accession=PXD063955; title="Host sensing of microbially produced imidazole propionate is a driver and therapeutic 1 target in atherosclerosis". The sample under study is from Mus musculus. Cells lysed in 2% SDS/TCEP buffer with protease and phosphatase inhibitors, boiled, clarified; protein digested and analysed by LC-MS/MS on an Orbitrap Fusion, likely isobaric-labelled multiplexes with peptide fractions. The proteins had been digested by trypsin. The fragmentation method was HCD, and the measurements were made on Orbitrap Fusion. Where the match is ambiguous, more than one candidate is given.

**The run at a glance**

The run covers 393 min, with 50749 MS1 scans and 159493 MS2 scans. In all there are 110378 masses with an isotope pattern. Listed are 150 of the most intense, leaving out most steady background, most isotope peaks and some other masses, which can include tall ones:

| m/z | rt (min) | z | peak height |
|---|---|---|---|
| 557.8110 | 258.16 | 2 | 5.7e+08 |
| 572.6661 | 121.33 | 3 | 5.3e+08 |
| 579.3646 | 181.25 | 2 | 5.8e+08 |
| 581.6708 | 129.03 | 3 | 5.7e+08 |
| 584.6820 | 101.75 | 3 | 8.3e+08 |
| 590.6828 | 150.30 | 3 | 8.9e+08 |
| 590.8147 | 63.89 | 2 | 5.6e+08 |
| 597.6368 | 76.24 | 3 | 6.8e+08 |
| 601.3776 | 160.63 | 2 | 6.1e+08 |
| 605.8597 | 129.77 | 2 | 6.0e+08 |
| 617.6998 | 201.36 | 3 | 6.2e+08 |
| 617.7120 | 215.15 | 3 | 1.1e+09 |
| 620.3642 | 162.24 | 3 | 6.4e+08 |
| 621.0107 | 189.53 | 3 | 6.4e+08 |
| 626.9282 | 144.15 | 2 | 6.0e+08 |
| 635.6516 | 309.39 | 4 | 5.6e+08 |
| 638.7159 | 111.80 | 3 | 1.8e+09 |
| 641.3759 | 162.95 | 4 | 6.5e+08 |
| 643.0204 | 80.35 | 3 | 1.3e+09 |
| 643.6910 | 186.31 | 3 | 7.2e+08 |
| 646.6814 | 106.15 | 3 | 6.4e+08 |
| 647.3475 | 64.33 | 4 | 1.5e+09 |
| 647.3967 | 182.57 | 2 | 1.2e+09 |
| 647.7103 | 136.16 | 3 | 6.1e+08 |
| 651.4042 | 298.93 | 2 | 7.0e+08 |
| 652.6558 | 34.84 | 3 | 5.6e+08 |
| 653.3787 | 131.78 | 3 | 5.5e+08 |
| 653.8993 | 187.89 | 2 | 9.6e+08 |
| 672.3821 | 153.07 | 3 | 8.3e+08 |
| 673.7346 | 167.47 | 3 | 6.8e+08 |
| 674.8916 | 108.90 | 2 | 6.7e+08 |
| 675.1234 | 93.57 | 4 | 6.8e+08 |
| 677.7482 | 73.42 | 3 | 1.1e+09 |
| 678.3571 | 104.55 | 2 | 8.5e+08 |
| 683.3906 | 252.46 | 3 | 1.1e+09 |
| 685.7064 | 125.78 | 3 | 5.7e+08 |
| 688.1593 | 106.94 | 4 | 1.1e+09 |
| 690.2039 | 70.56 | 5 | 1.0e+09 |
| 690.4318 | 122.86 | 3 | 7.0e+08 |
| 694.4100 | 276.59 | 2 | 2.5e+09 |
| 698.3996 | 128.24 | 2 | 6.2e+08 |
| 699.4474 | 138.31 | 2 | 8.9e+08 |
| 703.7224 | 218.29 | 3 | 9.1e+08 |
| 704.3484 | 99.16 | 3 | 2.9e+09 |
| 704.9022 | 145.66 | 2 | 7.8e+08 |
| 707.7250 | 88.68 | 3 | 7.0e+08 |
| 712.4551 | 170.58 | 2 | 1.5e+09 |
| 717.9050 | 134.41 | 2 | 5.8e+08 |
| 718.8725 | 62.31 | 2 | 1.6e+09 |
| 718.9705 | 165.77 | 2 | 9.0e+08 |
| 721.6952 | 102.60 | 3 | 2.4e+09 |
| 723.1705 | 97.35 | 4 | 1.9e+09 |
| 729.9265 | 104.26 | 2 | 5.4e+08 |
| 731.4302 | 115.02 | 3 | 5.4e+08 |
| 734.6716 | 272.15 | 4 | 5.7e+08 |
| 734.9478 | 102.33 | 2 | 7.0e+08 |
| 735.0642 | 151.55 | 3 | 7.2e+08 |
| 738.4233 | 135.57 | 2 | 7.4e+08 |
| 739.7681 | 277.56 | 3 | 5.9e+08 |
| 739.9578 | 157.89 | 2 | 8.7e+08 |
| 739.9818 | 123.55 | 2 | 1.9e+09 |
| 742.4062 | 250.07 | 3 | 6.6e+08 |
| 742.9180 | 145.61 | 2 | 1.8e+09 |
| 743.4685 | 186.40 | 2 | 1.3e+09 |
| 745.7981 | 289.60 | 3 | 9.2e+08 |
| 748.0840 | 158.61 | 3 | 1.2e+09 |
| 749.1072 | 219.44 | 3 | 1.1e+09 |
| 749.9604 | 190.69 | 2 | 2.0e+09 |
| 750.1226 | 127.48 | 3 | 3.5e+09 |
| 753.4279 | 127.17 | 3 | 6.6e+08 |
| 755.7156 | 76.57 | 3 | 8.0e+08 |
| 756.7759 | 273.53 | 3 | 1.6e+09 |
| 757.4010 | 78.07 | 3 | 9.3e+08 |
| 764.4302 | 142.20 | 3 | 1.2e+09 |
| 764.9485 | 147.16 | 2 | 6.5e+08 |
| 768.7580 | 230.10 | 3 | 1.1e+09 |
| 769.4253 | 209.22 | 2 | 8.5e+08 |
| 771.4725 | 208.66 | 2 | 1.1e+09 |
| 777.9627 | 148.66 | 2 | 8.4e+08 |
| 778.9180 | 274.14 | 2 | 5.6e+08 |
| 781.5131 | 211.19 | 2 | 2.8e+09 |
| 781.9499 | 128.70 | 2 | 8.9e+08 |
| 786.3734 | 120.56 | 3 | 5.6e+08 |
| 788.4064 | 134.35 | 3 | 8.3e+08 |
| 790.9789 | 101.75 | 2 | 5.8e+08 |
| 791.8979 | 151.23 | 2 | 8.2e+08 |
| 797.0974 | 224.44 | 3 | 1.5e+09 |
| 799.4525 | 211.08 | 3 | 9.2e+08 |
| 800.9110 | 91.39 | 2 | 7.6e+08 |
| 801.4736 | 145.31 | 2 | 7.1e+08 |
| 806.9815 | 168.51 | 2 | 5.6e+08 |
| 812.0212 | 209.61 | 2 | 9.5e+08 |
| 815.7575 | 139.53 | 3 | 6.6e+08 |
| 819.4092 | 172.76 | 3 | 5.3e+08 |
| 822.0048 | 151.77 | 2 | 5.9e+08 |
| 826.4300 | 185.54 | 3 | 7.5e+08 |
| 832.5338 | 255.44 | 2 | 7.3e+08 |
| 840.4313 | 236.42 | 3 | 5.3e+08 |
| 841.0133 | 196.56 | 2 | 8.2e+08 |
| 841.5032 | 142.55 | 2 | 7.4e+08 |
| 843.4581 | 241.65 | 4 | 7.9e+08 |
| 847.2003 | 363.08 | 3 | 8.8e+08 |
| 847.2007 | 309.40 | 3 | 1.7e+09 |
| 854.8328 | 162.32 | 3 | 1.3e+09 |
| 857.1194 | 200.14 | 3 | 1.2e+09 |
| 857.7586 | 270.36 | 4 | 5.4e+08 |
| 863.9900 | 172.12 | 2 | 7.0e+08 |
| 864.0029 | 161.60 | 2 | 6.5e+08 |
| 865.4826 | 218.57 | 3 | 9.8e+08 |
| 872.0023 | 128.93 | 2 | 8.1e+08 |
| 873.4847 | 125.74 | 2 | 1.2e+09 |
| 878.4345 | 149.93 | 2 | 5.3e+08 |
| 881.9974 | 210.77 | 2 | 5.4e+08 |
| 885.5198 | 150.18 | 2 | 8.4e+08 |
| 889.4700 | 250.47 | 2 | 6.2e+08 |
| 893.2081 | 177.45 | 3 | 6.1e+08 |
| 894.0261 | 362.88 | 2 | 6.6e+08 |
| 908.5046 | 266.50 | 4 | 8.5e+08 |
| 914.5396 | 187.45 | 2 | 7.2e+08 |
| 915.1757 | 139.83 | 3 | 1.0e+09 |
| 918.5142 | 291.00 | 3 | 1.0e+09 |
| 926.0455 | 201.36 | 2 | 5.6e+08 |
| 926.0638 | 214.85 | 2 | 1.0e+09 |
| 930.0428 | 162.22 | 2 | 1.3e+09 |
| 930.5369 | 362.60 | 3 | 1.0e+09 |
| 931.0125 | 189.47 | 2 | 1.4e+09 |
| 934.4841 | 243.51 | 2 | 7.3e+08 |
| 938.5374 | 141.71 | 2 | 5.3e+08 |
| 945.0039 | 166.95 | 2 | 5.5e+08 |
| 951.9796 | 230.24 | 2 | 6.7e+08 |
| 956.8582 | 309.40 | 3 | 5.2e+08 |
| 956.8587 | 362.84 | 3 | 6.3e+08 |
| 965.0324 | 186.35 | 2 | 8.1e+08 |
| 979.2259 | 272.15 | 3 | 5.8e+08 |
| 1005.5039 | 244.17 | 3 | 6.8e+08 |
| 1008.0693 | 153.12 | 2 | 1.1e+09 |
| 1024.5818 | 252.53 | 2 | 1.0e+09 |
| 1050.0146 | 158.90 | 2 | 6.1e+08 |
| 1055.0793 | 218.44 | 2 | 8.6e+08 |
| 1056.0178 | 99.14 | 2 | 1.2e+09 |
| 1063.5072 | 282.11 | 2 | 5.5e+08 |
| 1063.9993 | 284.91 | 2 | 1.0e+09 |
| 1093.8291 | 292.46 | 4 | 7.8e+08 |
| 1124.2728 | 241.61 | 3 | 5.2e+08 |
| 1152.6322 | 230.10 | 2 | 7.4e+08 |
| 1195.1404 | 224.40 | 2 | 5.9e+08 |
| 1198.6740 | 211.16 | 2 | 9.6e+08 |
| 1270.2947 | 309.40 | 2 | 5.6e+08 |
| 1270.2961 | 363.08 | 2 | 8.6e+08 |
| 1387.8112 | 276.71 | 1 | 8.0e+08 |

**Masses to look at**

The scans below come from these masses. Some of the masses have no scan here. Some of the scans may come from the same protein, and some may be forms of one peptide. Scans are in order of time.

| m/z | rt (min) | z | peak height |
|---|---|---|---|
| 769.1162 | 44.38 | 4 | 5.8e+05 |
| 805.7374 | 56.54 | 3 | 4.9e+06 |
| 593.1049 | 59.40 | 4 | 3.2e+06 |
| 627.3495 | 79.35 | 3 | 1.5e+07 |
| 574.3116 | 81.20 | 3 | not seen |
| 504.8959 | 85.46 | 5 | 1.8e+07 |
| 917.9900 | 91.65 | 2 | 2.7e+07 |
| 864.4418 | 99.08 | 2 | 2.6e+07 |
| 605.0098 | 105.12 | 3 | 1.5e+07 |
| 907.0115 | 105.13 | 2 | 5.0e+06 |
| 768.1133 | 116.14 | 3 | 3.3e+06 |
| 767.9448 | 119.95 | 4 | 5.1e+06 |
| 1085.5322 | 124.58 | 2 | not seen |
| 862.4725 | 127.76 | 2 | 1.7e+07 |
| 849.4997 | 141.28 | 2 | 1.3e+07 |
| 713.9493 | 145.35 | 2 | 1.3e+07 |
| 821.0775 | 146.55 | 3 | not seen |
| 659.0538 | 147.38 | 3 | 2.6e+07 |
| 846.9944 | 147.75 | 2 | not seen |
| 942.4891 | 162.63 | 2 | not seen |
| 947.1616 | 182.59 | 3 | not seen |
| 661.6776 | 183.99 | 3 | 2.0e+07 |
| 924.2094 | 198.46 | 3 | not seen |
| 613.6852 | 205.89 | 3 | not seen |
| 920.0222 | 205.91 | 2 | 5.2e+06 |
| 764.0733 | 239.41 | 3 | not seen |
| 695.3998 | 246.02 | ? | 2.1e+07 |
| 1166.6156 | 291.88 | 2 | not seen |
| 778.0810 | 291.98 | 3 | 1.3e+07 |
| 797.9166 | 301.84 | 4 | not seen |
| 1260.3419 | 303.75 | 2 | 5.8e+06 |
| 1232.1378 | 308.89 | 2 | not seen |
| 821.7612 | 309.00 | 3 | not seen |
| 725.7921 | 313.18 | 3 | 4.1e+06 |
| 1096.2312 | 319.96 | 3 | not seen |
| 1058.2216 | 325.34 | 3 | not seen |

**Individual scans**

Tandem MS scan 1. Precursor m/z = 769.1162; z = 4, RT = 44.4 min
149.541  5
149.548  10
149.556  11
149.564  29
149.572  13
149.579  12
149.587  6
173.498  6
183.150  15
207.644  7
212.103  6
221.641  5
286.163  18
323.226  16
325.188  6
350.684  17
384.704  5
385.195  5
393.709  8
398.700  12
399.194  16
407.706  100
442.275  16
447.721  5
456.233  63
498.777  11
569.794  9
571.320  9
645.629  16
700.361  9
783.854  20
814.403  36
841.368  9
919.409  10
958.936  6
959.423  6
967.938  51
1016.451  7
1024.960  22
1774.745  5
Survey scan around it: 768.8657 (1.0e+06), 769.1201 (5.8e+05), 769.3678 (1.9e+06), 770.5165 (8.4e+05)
Leading candidate: not identified

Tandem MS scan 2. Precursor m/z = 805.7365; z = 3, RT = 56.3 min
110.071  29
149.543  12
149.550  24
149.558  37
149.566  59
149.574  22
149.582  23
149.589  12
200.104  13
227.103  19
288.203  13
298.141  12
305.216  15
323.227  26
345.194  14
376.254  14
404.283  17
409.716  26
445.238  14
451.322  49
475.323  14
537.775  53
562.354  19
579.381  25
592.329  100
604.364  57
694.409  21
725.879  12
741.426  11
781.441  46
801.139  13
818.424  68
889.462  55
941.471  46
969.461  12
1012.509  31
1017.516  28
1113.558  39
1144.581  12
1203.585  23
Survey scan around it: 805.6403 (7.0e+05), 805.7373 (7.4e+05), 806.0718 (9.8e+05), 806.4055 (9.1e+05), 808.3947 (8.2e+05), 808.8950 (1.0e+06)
Leading candidate: [TMTpro]-ASEPEAQGEVTAC[Carbamidomethyl]SDQK[TMTpro]
Assignment confidence: very high
From: ATP-dependent RNA helicase DDX24 (Ddx24, Q9ESV0)
What each peak is: 451.322 y1; 579.381 y2; 694.409 y3; 781.441 y4; 941.471 y5; 1012.509 y6; 1113.558 y7; 376.254 b1; 592.329 b3; 818.424 b5; 889.462 b6; 1017.516 b7; 1203.585 b9; 562.354 y2-NH3; 200.104 AQ internal; 227.103 EP internal; 298.141 PEA internal; 305.216 cleaved tag

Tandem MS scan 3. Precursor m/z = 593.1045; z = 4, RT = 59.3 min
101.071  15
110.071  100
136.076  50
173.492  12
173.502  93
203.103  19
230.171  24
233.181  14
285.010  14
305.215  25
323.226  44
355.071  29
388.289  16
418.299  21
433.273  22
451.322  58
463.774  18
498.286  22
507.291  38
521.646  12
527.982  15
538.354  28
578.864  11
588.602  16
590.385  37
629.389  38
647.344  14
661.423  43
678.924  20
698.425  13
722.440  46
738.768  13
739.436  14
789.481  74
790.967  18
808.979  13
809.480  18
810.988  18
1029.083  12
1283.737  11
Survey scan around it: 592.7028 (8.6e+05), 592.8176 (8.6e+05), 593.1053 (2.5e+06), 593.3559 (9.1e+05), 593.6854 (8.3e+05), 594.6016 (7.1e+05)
Leading candidate: unidentified

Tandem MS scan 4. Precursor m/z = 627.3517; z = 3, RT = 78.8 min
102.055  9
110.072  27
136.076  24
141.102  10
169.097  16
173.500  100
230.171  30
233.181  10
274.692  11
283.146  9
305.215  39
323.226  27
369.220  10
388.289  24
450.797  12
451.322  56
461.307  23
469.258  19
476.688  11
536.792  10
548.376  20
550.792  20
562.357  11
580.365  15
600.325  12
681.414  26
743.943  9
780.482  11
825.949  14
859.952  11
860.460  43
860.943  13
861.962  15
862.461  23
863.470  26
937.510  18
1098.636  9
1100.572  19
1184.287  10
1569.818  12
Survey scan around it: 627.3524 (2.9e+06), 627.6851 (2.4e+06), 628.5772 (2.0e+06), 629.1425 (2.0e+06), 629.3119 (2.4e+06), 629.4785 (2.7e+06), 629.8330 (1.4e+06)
Leading candidate: [TMTpro]-RFEAEYVTEK[TMTpro]
Assignment confidence: very high
From: Motile sperm domain-containing protein 2 (Mospd2, Q9CWP6)
What each peak is: 451.322 y1; 580.365 y2; 681.414 y3; 780.482 y4; 536.792 y6++; 369.220 b3++; 937.510 b5; 469.258 b5++; 1100.572 b6; 550.792 b6++; 600.325 b7++; 562.357 y2-H2O; 102.055 E immonium; 136.076 Y immonium; 305.215 cleaved tag

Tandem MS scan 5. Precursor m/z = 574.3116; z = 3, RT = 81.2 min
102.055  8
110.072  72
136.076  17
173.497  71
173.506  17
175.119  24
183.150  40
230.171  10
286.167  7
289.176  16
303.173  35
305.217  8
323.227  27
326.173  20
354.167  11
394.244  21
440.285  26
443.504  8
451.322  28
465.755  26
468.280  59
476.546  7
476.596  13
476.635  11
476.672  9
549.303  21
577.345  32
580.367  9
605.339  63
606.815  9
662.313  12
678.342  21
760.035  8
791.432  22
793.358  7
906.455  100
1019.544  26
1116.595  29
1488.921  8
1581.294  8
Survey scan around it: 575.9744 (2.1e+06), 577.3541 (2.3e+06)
Leading candidate: [TMTpro]-YHPIDIETSVSR
Assignment confidence: very high
From: Disco-interacting protein 2 homolog B (Dip2b, Q3UH60)
What each peak is: 175.119 y1; 549.303 y5; 678.342 y6; 791.432 y7; 906.455 y8; 1019.544 y9; 1116.595 y10; 468.280 b1; 605.339 b2; 303.173 b2++; 465.755 b5++; 440.285 a1; 577.345 a2; 326.173 PID internal; 102.055 E immonium; 110.072 H immonium; 136.076 Y immonium; 305.217 cleaved tag

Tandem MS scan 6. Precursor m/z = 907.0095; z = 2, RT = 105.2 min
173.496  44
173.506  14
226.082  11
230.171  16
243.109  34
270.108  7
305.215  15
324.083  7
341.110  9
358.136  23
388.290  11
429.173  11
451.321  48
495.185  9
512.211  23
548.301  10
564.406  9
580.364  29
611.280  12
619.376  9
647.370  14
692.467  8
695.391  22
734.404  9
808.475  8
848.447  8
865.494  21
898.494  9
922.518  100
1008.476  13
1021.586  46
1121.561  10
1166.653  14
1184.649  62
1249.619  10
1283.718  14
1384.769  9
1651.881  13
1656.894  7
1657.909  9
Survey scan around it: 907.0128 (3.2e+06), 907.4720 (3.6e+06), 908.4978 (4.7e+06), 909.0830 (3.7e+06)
Leading candidate: [TMTpro]-ENVSNC[Carbamidomethyl]IQLK[TMTpro]
Assignment confidence: very high
From: Malignant T-cell-amplified sequence 1 (Mcts1, Q9DB27)
What each peak is: 451.321 y1; 564.406 y2; 692.467 y3; 1166.653 y7; 548.301 b2; 647.370 b3; 734.404 b4; 848.447 b5; 1008.476 b6; 1121.561 b7; 1249.619 b8; 619.376 a3; 898.494 precursor-NH3++; 305.215 cleaved tag

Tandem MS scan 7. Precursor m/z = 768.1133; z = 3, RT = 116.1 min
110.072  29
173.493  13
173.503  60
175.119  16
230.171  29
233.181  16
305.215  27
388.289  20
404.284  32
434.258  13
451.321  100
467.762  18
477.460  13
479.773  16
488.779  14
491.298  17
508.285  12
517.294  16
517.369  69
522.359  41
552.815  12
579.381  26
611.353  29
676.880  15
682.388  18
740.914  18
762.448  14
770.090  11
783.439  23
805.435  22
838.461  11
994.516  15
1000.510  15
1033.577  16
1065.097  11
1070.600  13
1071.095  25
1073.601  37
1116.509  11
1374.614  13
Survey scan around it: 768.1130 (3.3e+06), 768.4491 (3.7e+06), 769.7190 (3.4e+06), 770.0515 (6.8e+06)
Leading candidate: SK[TMTpro]VDEAVAVLQAHQAK[TMTpro]
Assignment confidence: moderate
Other candidates: [TMTpro]-EK[TMTpro]DELEQELQK[TMTpro] via the M+1 peak [very low]
From: Polyadenylate-binding protein 1 (Pabpc1, P29341), if the peptide is right
What each peak is, assuming the first: 451.321 y1; 522.359 y2; 467.762 b6++; 1033.577 b7; 517.294 b7++; 552.815 b8++; 508.285 b7-H2O++; 762.448 precursor-NH3+++; 110.072 H immonium; 305.215 cleaved tag

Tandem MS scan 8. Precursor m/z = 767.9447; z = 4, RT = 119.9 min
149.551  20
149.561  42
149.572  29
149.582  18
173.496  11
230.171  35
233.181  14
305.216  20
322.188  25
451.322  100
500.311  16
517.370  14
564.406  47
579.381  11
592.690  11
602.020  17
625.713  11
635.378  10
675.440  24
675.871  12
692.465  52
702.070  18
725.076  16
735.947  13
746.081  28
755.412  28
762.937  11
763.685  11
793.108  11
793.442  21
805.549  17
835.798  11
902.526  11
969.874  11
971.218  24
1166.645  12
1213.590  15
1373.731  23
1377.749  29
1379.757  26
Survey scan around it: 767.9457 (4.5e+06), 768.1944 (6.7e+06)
Compared with scan 6, the neutral mass is about 1255.75 Da heavier. The peaks in common include scan 6's y1, y2 and y3.
Leading candidate: [TMTpro]-K[TMTpro]FDEK[TMTpro]ENVSNC[Carbamidomethyl]IQLK[TMTpro]
Assignment confidence: very high
From: Malignant T-cell-amplified sequence 1 (Mcts1, Q9DB27)
What each peak is: 451.322 y1; 564.406 y2; 692.465 y3; 805.549 y4; 1379.757 y9; 500.311 b3++; 902.526 b7++; 602.020 b7+++; 702.070 b10+++; 755.412 b11+++; 793.108 b12+++; 835.798 b13+++; 675.440 y3-NH3; 763.685 precursor-NH3++++; 305.216 cleaved tag; 793.442 b12+++ isotope

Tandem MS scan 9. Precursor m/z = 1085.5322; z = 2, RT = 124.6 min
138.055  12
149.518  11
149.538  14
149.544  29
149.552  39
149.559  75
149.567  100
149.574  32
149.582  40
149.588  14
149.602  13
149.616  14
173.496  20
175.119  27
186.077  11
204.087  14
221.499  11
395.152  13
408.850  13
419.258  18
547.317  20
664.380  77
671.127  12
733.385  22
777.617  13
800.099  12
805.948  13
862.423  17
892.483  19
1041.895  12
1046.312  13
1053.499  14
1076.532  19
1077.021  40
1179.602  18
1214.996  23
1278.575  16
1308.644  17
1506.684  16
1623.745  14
Leading candidate: [TMTpro]-NQGEEEGTEIDTLQFR
Assignment confidence: very high
From: DNA-directed RNA polymerases I and III subunit RPAC1 (Polr1c, P52432)
What each peak is: 175.119 y1; 664.380 y5; 892.483 y7; 1179.602 y10; 1308.644 y11; 1623.745 y14; 419.258 b1; 547.317 b2; 733.385 b4; 862.423 b5; 1278.575 b9; 1506.684 b11; 1076.532 precursor-H2O++; 1077.021 precursor-NH3++

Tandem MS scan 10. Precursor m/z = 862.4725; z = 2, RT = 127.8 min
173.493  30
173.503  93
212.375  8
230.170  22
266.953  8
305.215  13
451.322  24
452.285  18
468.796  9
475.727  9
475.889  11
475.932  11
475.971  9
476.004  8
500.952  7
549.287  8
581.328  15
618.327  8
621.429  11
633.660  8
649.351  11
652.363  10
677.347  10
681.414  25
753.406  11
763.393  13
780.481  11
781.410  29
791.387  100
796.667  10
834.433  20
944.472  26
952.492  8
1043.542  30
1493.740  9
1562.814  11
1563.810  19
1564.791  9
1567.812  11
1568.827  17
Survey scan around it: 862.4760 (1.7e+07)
Against scan 4, the neutral mass is about 156.10 Da lighter. Recurring here: that scan's y1, y3 and y4. Shifted by that mass: that scan's b5 to 781.410 (b4 here), b6 to 944.472 (b5 here).
Leading candidate: [TMTpro]-FEAEYVTEK[TMTpro]
Assignment confidence: very high
From: Motile sperm domain-containing protein 2 (Mospd2, Q9CWP6)
What each peak is: 451.322 y1; 681.414 y3; 780.481 y4; 452.285 b1; 581.328 b2; 652.363 b3; 781.410 b4; 944.472 b5; 1043.542 b6; 763.393 b4-H2O; 305.215 cleaved tag

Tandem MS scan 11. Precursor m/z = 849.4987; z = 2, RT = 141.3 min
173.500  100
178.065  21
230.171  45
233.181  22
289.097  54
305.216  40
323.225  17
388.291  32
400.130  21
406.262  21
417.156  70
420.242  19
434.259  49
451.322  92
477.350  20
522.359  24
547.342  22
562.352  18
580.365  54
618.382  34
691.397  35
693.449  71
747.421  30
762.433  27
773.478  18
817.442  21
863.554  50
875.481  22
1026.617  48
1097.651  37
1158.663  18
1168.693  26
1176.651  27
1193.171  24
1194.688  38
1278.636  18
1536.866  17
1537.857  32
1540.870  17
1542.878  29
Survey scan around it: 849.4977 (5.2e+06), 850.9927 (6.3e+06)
Leading candidate: [TMTpro]-SLGEALSVDAK[TMTpro]
Assignment confidence: very high
From: Cap-specific mRNA (nucleoside-2'-O-)-methyltransferase 2 (Cmtr2, Q8BWQ4)
What each peak is: 451.322 y1; 522.359 y2; 562.352 b3; 691.397 b4; 762.433 b5; 1176.651 b9; 305.216 cleaved tag

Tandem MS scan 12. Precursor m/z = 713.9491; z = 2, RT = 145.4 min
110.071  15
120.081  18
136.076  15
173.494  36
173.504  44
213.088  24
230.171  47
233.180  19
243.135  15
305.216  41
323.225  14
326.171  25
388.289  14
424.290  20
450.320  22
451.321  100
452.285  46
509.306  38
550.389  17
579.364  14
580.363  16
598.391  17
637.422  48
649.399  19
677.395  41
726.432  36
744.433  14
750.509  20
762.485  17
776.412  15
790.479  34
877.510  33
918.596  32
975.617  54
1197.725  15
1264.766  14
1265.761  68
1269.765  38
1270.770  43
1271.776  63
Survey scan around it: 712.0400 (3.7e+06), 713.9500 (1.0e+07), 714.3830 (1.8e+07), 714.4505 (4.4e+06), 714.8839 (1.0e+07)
Leading candidate: [TMTpro]-FGPALSVK[TMTpro]
Assignment confidence: very high
From: Polyadenylate-binding protein 1 (Pabpc1, P29341)
What each peak is: 451.321 y1; 550.389 y2; 637.422 y3; 750.509 y4; 918.596 y6; 975.617 y7; 452.285 b1; 509.306 b2; 677.395 b4; 790.479 b5; 877.510 b6; 424.290 a1; 649.399 a4; 762.485 a5; 120.081 F immonium; 305.216 cleaved tag

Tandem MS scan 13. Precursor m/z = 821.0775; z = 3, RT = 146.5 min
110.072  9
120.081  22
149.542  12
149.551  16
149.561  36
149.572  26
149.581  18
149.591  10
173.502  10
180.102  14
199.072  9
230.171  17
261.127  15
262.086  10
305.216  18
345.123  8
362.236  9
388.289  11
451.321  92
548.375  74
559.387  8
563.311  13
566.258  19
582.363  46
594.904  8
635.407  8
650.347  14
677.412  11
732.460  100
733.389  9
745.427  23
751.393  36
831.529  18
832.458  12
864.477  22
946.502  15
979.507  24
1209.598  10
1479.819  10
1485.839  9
Leading candidate: [TMTpro]-GSNSTLDTEGTFNSYMK[TMTpro] via the M+1 peak
Assignment confidence: very high
From: TBC1 domain family member 5 (Tbc1d5, Q80XQ2)
What each peak is: 451.321 y1; 582.363 y2; 745.427 y3; 832.458 y4; 946.502 y5; 362.236 b1; 563.311 b3; 650.347 b4; 751.393 b5; 864.477 b6; 979.507 b7; 1209.598 b9; 733.389 b5-H2O; 120.081 F immonium; 305.216 cleaved tag

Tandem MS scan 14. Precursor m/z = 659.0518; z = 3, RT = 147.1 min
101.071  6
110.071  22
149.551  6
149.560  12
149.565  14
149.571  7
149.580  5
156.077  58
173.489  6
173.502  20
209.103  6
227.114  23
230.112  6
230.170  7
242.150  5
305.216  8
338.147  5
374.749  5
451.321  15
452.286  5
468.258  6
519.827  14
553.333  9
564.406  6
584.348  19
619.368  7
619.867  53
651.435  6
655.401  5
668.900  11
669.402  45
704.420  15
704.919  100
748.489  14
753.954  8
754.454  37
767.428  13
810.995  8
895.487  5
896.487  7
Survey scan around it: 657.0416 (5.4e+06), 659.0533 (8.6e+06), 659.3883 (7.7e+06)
Leading candidate: [TMTpro]-SK[TMTpro]VDEAVAVLQAH
Assignment confidence: very high
From: Polyadenylate-binding protein 1 (Pabpc1, P29341)
What each peak is: 156.077 y1; 227.114 y2; 468.258 y4; 519.827 b4++; 584.348 b5++; 619.867 b6++; 669.402 b7++; 704.919 b8++; 754.454 b9++; 810.995 b10++; 209.103 y2-H2O; 338.147 y3-NH3; 242.150 LQ internal; 101.071 Q immonium; 110.071 H immonium; 305.216 cleaved tag

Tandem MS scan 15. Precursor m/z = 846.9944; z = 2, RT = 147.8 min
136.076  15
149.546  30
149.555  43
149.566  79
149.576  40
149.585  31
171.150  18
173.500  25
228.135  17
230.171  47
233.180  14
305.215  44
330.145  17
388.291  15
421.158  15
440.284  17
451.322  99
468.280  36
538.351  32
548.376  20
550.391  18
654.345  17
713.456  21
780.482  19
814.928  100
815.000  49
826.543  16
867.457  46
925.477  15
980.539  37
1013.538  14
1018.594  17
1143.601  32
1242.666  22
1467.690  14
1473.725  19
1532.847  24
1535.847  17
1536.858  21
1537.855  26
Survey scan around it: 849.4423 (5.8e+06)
Leading candidate: [TMTpro]-YQ[Deamidated]GVNLYVK[TMTpro]
Assignment confidence: high
Other candidates: [TMTpro]-YQGVN[Deamidated]LYVK[TMTpro] [very low]
From: Polyadenylate-binding protein 1 (Pabpc1, P29341) (or a close relative)
What each peak is, assuming the first: 451.322 y1; 550.391 y2; 713.456 y3; 826.543 y4; 468.280 b1; 654.345 b3; 867.457 b5; 980.539 b6; 1143.601 b7; 1242.666 b8; 440.284 a1; 136.076 Y immonium; 305.215 cleaved tag

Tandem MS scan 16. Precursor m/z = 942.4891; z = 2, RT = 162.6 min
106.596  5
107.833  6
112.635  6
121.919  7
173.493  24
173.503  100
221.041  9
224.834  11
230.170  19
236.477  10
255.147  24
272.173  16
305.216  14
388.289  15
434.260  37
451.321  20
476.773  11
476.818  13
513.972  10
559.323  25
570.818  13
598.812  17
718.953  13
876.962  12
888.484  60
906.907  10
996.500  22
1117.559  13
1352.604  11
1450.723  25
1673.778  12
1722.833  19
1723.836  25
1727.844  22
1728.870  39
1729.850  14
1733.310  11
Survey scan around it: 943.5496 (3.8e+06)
Leading candidate: [TMTpro]-EFSVNDLSESSIPR
Assignment confidence: high
From: Motile sperm domain-containing protein 2 (Mospd2, Q9CWP6)
What each peak is: 272.173 y2; 559.323 y5; 888.484 y8; 1117.559 y10; 1450.723 y13; 434.260 b1; 996.500 b6; 255.147 y2-NH3; 305.216 cleaved tag

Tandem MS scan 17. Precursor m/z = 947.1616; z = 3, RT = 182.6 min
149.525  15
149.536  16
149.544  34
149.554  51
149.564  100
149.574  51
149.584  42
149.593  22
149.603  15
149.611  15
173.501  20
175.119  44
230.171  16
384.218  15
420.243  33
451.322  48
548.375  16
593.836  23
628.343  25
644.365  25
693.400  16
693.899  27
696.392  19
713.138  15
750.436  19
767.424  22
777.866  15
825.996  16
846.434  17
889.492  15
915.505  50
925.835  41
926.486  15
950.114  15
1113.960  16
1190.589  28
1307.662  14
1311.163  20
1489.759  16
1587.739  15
Leading candidate: no peptide assigned

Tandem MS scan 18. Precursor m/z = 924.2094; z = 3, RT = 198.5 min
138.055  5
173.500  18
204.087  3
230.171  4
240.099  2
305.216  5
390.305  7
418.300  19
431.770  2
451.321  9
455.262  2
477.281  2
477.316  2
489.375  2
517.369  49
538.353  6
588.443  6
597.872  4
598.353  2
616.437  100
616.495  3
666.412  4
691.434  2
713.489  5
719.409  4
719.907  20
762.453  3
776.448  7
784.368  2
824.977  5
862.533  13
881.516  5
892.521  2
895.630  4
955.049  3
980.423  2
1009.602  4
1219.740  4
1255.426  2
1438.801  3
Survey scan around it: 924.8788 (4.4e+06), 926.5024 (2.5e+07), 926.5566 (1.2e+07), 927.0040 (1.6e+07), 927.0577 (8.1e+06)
Leading candidate: [TMTpro]-TLQK[TMTpro]DEDIPLFPVQSK[TMTpro]
Assignment confidence: very high
From: ATP-dependent RNA helicase DDX24 (Ddx24, Q9ESV0)
What each peak is: 451.321 y1; 538.353 y2; 666.412 y3; 862.533 y5; 431.770 y5++; 1009.602 y6; 1219.740 y8; 597.872 b5++; 1438.801 b7; 719.907 b7++; 776.448 b8++; 824.977 b9++; 881.516 b10++; 955.049 b11++; 305.216 cleaved tag

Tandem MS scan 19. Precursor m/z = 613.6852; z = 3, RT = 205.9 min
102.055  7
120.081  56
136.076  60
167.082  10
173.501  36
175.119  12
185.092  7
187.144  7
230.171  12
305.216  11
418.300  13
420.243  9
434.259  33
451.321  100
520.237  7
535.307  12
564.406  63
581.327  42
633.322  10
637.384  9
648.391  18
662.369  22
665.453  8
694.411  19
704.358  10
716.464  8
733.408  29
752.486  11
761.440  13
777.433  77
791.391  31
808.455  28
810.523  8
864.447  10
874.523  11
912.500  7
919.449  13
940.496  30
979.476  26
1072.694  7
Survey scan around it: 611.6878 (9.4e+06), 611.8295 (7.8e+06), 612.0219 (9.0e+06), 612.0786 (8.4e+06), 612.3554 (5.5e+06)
Leading candidate: [TMTpro]-ETLEYFSTLK[TMTpro]
Assignment confidence: very high
From: Geranylgeranyl transferase type-2 subunit alpha (Rabggta, Q9JHK4)
What each peak is: 451.321 y1; 564.406 y2; 665.453 y3; 752.486 y4; 434.259 b1; 535.307 b2; 648.391 b3; 777.433 b4; 940.496 b5; 912.500 a5; 102.055 E immonium; 120.081 F immonium; 136.076 Y immonium; 305.216 cleaved tag
Probably co-isolated: [TMTpro]-DIEAMDPSILK[TMTpro]/3 at m/z 614.02, with 662.369 b3; 733.408 b4; 864.447 b5; 979.476 b6

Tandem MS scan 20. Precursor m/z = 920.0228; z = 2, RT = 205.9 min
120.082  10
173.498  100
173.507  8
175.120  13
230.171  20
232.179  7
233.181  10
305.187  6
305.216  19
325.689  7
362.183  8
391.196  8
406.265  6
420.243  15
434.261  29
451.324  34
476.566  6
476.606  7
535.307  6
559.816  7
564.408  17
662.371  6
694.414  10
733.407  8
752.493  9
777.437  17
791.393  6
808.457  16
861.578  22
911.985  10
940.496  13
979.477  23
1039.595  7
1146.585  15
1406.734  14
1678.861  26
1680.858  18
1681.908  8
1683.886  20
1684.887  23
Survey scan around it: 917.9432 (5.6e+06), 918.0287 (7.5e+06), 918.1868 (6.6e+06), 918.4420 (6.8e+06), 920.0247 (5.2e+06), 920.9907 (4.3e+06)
Same neutral mass as scan 19, in a different charge state and at about the same time. Shared peaks include scan 19's b1, b2, b4, b5, y1, y2 and y4.
Leading candidate: [TMTpro]-ETLEYFSTLK[TMTpro]
Assignment confidence: very high
From: Geranylgeranyl transferase type-2 subunit alpha (Rabggta, Q9JHK4)
What each peak is: 451.324 y1; 564.408 y2; 752.493 y4; 434.261 b1; 535.307 b2; 777.437 b4; 940.496 b5; 406.265 a1; 120.082 F immonium; 305.216 cleaved tag

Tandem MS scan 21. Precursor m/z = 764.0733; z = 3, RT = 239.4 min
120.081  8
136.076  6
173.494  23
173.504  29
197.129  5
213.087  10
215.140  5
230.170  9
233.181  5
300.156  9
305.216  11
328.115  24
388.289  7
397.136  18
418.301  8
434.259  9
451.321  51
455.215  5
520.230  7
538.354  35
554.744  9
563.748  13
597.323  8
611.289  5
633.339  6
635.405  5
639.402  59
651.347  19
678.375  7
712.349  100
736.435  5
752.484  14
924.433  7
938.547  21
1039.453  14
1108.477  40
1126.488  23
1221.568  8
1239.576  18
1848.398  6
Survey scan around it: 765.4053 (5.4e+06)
Leading candidate: [TMTpro]-EYDPDDSLIGEITSK[TMTpro]
Assignment confidence: very high
From: S-adenosyl-L-methionine-dependent tRNA 4-demethylwyosine synthase TYW1 (Tyw1, Q8BJM7)
What each peak is: 451.321 y1; 538.354 y2; 639.402 y3; 752.484 y4; 938.547 y6; 434.259 b1; 597.323 b2; 712.349 b3; 924.433 b5; 1039.453 b6; 1126.488 b7; 1239.576 b8; 1108.477 b7-H2O; 1221.568 b8-H2O; 197.129 IT-H2O internal; 213.087 DP internal; 215.140 IT internal; 300.156 IGE internal; 328.115 DPD internal; 136.076 Y immonium; 305.216 cleaved tag

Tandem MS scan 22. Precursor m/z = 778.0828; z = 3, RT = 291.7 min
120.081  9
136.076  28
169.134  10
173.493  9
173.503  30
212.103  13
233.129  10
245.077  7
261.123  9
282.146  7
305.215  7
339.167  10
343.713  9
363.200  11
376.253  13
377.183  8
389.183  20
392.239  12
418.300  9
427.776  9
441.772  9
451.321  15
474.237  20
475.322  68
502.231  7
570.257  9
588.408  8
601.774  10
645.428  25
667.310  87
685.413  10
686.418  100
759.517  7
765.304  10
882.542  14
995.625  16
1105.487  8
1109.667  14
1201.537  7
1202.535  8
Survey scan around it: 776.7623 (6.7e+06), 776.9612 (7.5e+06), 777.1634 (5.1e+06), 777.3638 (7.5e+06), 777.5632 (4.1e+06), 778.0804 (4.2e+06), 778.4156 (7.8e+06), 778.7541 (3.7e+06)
Leading candidate: [TMTpro]-AVPNPVINPYQPAPPSGYF
Assignment confidence: high
From: Polyadenylate-binding protein 1 (Pabpc1, P29341)
What each peak is: 570.257 y5; 667.310 y6; 376.253 b1; 475.322 b2; 686.418 b4; 882.542 b6; 995.625 b7; 1109.667 b8; 212.103 PN internal; 233.129 PY-CO internal; 261.123 PY internal; 282.146 PPS internal; 339.167 PPSG internal; 389.183 PYQ internal; 502.231 PPSGY internal; 120.081 F immonium; 136.076 Y immonium; 305.215 cleaved tag

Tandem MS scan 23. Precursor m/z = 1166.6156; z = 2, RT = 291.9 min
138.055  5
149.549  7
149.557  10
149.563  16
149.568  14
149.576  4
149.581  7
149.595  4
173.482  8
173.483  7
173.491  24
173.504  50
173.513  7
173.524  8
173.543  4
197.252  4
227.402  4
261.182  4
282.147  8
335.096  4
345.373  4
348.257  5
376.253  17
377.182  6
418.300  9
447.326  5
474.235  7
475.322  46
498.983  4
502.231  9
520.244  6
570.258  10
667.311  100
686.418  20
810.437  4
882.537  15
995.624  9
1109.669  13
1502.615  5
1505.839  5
Same neutral mass as scan 22, at another charge and at about the same time. The peaks in common include scan 22's b1, b2, b4, b6, b7, b8, y5 and y6.
Leading candidate: [TMTpro]-AVPNPVINPYQPAPPSGYF
Assignment confidence: high
From: Polyadenylate-binding protein 1 (Pabpc1, P29341)
What each peak is: 570.258 y5; 667.311 y6; 376.253 b1; 475.322 b2; 686.418 b4; 882.537 b6; 995.624 b7; 1109.669 b8; 348.257 a1; 447.326 a2; 282.147 PPS internal; 502.231 PPSGY internal

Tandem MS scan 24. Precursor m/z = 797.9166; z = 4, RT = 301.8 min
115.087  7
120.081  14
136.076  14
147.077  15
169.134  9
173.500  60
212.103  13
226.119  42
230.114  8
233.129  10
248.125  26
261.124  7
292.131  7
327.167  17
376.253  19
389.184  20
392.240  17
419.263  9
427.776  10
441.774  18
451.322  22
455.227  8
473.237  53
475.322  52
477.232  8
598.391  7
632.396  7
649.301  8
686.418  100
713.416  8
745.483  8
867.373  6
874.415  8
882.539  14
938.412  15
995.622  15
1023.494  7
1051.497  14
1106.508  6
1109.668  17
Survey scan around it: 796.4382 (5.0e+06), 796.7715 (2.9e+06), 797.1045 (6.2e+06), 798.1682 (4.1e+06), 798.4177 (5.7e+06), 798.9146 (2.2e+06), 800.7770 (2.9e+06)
Compared with scan 22, the neutral mass is about 856.41 Da heavier. The peaks in common include that scan's b1, b2, b4, b6, b7 and b8.
Leading candidate: [TMTpro]-AVPNPVINPYQPAPPSGYFM[Oxidation]AAIPQTQ
Assignment confidence: moderate
From: Polyadenylate-binding protein 1 (Pabpc1, P29341), if the peptide is right
What each peak is: 147.077 y1; 248.125 y2; 473.237 y4; 376.253 b1; 475.322 b2; 686.418 b4; 882.539 b6; 995.622 b7; 1109.668 b8; 230.114 y2-H2O; 455.227 y4-H2O; 212.103 PN internal; 226.119 QP internal; 233.129 PY-CO internal; 261.124 PY internal; 292.131 YQ internal; 327.167 PQT internal; 389.184 PYQ internal; 649.301 PPSGYF internal; 120.081 F immonium; 136.076 Y immonium

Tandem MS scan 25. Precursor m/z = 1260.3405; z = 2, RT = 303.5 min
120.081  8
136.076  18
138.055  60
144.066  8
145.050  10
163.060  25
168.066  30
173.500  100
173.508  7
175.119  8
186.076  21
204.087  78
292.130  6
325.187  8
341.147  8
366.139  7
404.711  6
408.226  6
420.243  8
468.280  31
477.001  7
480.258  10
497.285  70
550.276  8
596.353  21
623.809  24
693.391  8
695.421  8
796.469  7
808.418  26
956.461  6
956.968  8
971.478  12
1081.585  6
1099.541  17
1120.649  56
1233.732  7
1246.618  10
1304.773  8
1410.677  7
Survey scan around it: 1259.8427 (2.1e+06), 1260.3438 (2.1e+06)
Leading candidate: none found

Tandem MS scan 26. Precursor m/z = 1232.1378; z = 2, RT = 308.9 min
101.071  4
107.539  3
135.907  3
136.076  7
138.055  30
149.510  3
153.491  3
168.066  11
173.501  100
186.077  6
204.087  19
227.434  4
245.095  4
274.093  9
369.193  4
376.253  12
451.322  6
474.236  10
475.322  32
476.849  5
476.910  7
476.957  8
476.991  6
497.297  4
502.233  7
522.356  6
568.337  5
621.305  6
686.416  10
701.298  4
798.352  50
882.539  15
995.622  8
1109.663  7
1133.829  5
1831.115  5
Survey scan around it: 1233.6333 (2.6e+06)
Compared with scan 22, this peptide measures about 131.03 Da heavier. Shared peaks include that scan's b1, b2, b4, b6, b7 and b8. Shifted by that mass: scan 22's y5 to 701.298 (y6 here), y6 to 798.352 (y7 here).
Leading candidate: [TMTpro]-AVPNPVINPYQPAPPSGYFM
Assignment confidence: high
From: Polyadenylate-binding protein 1 (Pabpc1, P29341)
What each peak is: 701.298 y6; 798.352 y7; 376.253 b1; 475.322 b2; 686.416 b4; 882.539 b6; 995.622 b7; 1109.663 b8; 502.233 PPSGY internal; 101.071 Q immonium; 136.076 Y immonium

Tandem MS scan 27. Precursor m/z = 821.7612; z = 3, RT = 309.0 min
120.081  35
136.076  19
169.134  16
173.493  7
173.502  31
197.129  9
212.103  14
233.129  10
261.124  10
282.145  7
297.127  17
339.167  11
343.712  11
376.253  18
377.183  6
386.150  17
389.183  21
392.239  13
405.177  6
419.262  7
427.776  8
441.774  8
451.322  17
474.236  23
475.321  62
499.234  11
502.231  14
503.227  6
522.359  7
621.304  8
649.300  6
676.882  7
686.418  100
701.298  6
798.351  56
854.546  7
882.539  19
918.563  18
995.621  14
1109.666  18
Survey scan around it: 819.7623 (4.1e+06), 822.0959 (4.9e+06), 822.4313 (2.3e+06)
Same neutral mass as scan 26, in a different charge state and at about the same time. Recurring here: scan 26's b1, b2, b4, b6, b7, b8, y6 and y7.
Leading candidate: [TMTpro]-AVPNPVINPYQPAPPSGYFM
Assignment confidence: high
From: Polyadenylate-binding protein 1 (Pabpc1, P29341)
What each peak is: 297.127 y2; 701.298 y6; 798.351 y7; 376.253 b1; 475.321 b2; 686.418 b4; 882.539 b6; 995.621 b7; 1109.666 b8; 854.546 a6; 169.134 VP-CO internal; 197.129 VP internal; 212.103 PN internal; 233.129 PY-CO internal; 261.124 PY internal; 282.145 PPS internal; 339.167 PPSG internal; 389.183 PYQ internal; 405.177 PSGY internal; 502.231 PPSGY internal; 503.227 NPYQ internal; 649.300 PPSGYF internal; 120.081 F immonium; 136.076 Y immonium

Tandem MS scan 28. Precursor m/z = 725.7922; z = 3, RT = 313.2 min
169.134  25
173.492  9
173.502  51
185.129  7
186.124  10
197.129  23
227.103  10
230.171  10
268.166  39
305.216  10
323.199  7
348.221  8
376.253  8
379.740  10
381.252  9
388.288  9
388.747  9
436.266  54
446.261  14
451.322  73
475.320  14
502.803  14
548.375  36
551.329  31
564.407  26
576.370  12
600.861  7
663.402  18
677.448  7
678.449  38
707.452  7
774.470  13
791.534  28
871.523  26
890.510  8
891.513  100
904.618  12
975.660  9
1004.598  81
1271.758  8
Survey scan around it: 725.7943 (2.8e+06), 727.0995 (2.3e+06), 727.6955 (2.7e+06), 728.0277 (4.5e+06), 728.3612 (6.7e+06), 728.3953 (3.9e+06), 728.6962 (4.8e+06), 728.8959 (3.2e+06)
Leading candidate: [TMTpro]-AVTSLDLPVAIINLK[TMTpro]
Assignment confidence: very high
From: S-adenosyl-L-methionine-dependent tRNA 4-demethylwyosine synthase TYW1 (Tyw1, Q8BJM7)
What each peak is: 451.322 y1; 564.407 y2; 678.449 y3; 791.534 y4; 904.618 y5; 975.660 y6; 376.253 b1; 475.320 b2; 576.370 b3; 663.402 b4; 891.513 b6; 1004.598 b7; 1271.758 b10; 548.375 a3; 169.134 PV-CO internal; 185.129 AI internal; 197.129 PV internal; 268.166 PVA internal; 381.252 LPVA internal; 305.216 cleaved tag

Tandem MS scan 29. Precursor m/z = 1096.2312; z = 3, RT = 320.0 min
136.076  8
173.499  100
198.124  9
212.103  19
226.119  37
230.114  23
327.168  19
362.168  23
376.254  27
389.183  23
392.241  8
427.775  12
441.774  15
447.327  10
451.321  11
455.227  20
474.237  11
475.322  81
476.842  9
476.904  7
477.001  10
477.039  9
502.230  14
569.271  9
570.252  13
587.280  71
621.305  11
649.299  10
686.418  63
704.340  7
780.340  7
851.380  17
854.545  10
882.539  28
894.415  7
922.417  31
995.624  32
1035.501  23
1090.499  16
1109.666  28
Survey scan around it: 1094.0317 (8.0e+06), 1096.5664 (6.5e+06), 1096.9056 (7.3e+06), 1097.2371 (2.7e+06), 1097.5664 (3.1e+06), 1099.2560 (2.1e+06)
Compared with scan 27, the neutral mass is about 823.41 Da heavier. Shared peaks include scan 27's b1, b2, b4, b6, b7 and b8.
Leading candidate: [TMTpro]-AVPNPVINPYQPAPPSGYFMAAIPQTQN
Assignment confidence: high
From: Polyadenylate-binding protein 1 (Pabpc1, P29341)
What each peak is: 362.168 y3; 587.280 y5; 376.254 b1; 475.322 b2; 686.418 b4; 882.539 b6; 995.624 b7; 1109.666 b8; 569.271 y5-H2O; 570.252 y5-NH3; 447.327 a2; 854.545 a6; 198.124 QP-CO internal; 212.103 PN internal; 226.119 QP internal; 230.114 QT internal; 327.168 PQT internal; 389.183 PYQ internal; 455.227 PQTQ internal; 502.230 PPSGY internal; 649.299 PPSGYF internal; 136.076 Y immonium

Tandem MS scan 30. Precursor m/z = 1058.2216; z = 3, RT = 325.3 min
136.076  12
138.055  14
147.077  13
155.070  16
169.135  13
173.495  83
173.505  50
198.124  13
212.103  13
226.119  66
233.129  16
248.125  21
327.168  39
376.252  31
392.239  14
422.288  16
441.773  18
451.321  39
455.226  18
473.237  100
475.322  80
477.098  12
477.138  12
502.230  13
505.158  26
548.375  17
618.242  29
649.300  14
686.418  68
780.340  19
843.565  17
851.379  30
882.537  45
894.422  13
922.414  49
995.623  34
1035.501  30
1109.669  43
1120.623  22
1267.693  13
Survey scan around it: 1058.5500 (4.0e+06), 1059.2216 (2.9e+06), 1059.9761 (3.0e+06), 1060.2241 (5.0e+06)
Against scan 29, this peptide measures about 114.03 Da lighter. The peaks in common include that scan's b1, b2, b4, b6, b7 and b8.
Leading candidate: [TMTpro]-AVPNPVINPYQPAPPSGYFMAAIPQTQ
Assignment confidence: high
From: Polyadenylate-binding protein 1 (Pabpc1, P29341)
What each peak is: 147.077 y1; 248.125 y2; 473.237 y4; 376.252 b1; 475.322 b2; 686.418 b4; 882.537 b6; 995.623 b7; 1109.669 b8; 455.226 y4-H2O; 327.168 PQT internal; 502.230 PPSGY internal; 649.300 PPSGYF internal; 136.076 Y immonium

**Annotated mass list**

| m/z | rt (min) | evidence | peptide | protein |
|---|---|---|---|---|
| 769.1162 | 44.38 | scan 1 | unassigned | - |
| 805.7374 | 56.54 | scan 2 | [TMTpro]-ASEPEAQGEVTAC[Carbamidomethyl]SDQK[TMTpro] | Ddx24 |
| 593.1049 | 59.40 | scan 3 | unassigned | - |
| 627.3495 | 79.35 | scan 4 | [TMTpro]-RFEAEYVTEK[TMTpro] | Mospd2 |
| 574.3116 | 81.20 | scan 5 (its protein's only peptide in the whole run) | [TMTpro]-YHPIDIETSVSR | Dip2b (rests on one peptide) |
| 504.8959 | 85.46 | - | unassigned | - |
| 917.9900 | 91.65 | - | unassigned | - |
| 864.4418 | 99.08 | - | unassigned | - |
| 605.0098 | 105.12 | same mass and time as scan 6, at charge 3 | [TMTpro]-ENVSNC[Carbamidomethyl]IQLK[TMTpro] | Mcts1 |
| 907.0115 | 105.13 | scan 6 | [TMTpro]-ENVSNC[Carbamidomethyl]IQLK[TMTpro] | Mcts1 |
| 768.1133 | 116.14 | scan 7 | SK[TMTpro]VDEAVAVLQAHQAK[TMTpro] (uncertain) | Pabpc1, if the peptide is right |
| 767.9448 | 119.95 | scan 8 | [TMTpro]-K[TMTpro]FDEK[TMTpro]ENVSNC[Carbamidomethyl]IQLK[TMTpro] | Mcts1 |
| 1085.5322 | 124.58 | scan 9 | [TMTpro]-NQGEEEGTEIDTLQFR | Polr1c |
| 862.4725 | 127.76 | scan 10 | [TMTpro]-FEAEYVTEK[TMTpro] | Mospd2 |
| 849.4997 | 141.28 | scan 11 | [TMTpro]-SLGEALSVDAK[TMTpro] | Cmtr2 |
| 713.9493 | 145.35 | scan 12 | [TMTpro]-FGPALSVK[TMTpro] | Pabpc1 |
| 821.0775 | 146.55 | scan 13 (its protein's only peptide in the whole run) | [TMTpro]-GSNSTLDTEGTFNSYMK[TMTpro] via the M+1 peak | Tbc1d5 (rests on one peptide) |
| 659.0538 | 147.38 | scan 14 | [TMTpro]-SK[TMTpro]VDEAVAVLQAH | Pabpc1 |
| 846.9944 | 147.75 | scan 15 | [TMTpro]-YQ[Deamidated]GVNLYVK[TMTpro] (site uncertain) | Pabpc1 (or a close relative) |
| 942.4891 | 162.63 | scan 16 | [TMTpro]-EFSVNDLSESSIPR | Mospd2 |
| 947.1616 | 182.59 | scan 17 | unassigned | - |
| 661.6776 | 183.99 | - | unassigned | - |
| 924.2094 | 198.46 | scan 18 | [TMTpro]-TLQK[TMTpro]DEDIPLFPVQSK[TMTpro] | Ddx24 |
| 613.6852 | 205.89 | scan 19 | [TMTpro]-ETLEYFSTLK[TMTpro] | Rabggta |
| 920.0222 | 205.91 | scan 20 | [TMTpro]-ETLEYFSTLK[TMTpro] | Rabggta |
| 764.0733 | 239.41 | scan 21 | [TMTpro]-EYDPDDSLIGEITSK[TMTpro] | Tyw1 |
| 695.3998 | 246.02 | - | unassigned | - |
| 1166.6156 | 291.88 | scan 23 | [TMTpro]-AVPNPVINPYQPAPPSGYF | Pabpc1 |
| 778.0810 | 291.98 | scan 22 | [TMTpro]-AVPNPVINPYQPAPPSGYF | Pabpc1 |
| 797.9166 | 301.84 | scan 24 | [TMTpro]-AVPNPVINPYQPAPPSGYFM[Oxidation]AAIPQTQ (uncertain) | Pabpc1, if the peptide is right |
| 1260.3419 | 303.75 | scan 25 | unassigned | - |
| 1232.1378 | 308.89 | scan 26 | [TMTpro]-AVPNPVINPYQPAPPSGYFM | Pabpc1 |
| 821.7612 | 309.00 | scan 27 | [TMTpro]-AVPNPVINPYQPAPPSGYFM | Pabpc1 |
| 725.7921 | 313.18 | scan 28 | [TMTpro]-AVTSLDLPVAIINLK[TMTpro] | Tyw1 |
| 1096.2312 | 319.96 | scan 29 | [TMTpro]-AVPNPVINPYQPAPPSGYFMAAIPQTQN | Pabpc1 |
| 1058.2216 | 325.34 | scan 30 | [TMTpro]-AVPNPVINPYQPAPPSGYFMAAIPQTQ | Pabpc1 |

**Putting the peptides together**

- Scans 2 and 18: 2 peptides of ATP-dependent RNA helicase DDX24 (Ddx24, Q9ESV0). These scans cover residues 122-138 and 705-720 of its 857 residues.
- Scans 4, 10 and 16: 3 peptides of Motile sperm domain-containing protein 2 (Mospd2, Q9CWP6). These scans cover residues 19-28 and 74-87 of its 518 residues.
- Scans 6 and 8: 2 peptides of Malignant T-cell-amplified sequence 1 (Mcts1, Q9DB27). These scans cover residues 4-18 of its 181 residues.
- Scans 12, 14, 15, 22, 23, 26, 27, 29 and 30: 7 peptides of Polyadenylate-binding protein 1 (Pabpc1, P29341). These scans cover residues 214-221, 291-299, 391-418 and 605-617 of its 636 residues. 1 of the peptides could also come from a close relative. Scans 7 and 24 may belong here too.
- Scans 21 and 28: 2 peptides of S-adenosyl-L-methionine-dependent tRNA 4-demethylwyosine synthase TYW1 (Tyw1, Q8BJM7). These scans cover residues 92-121 of its 721 residues.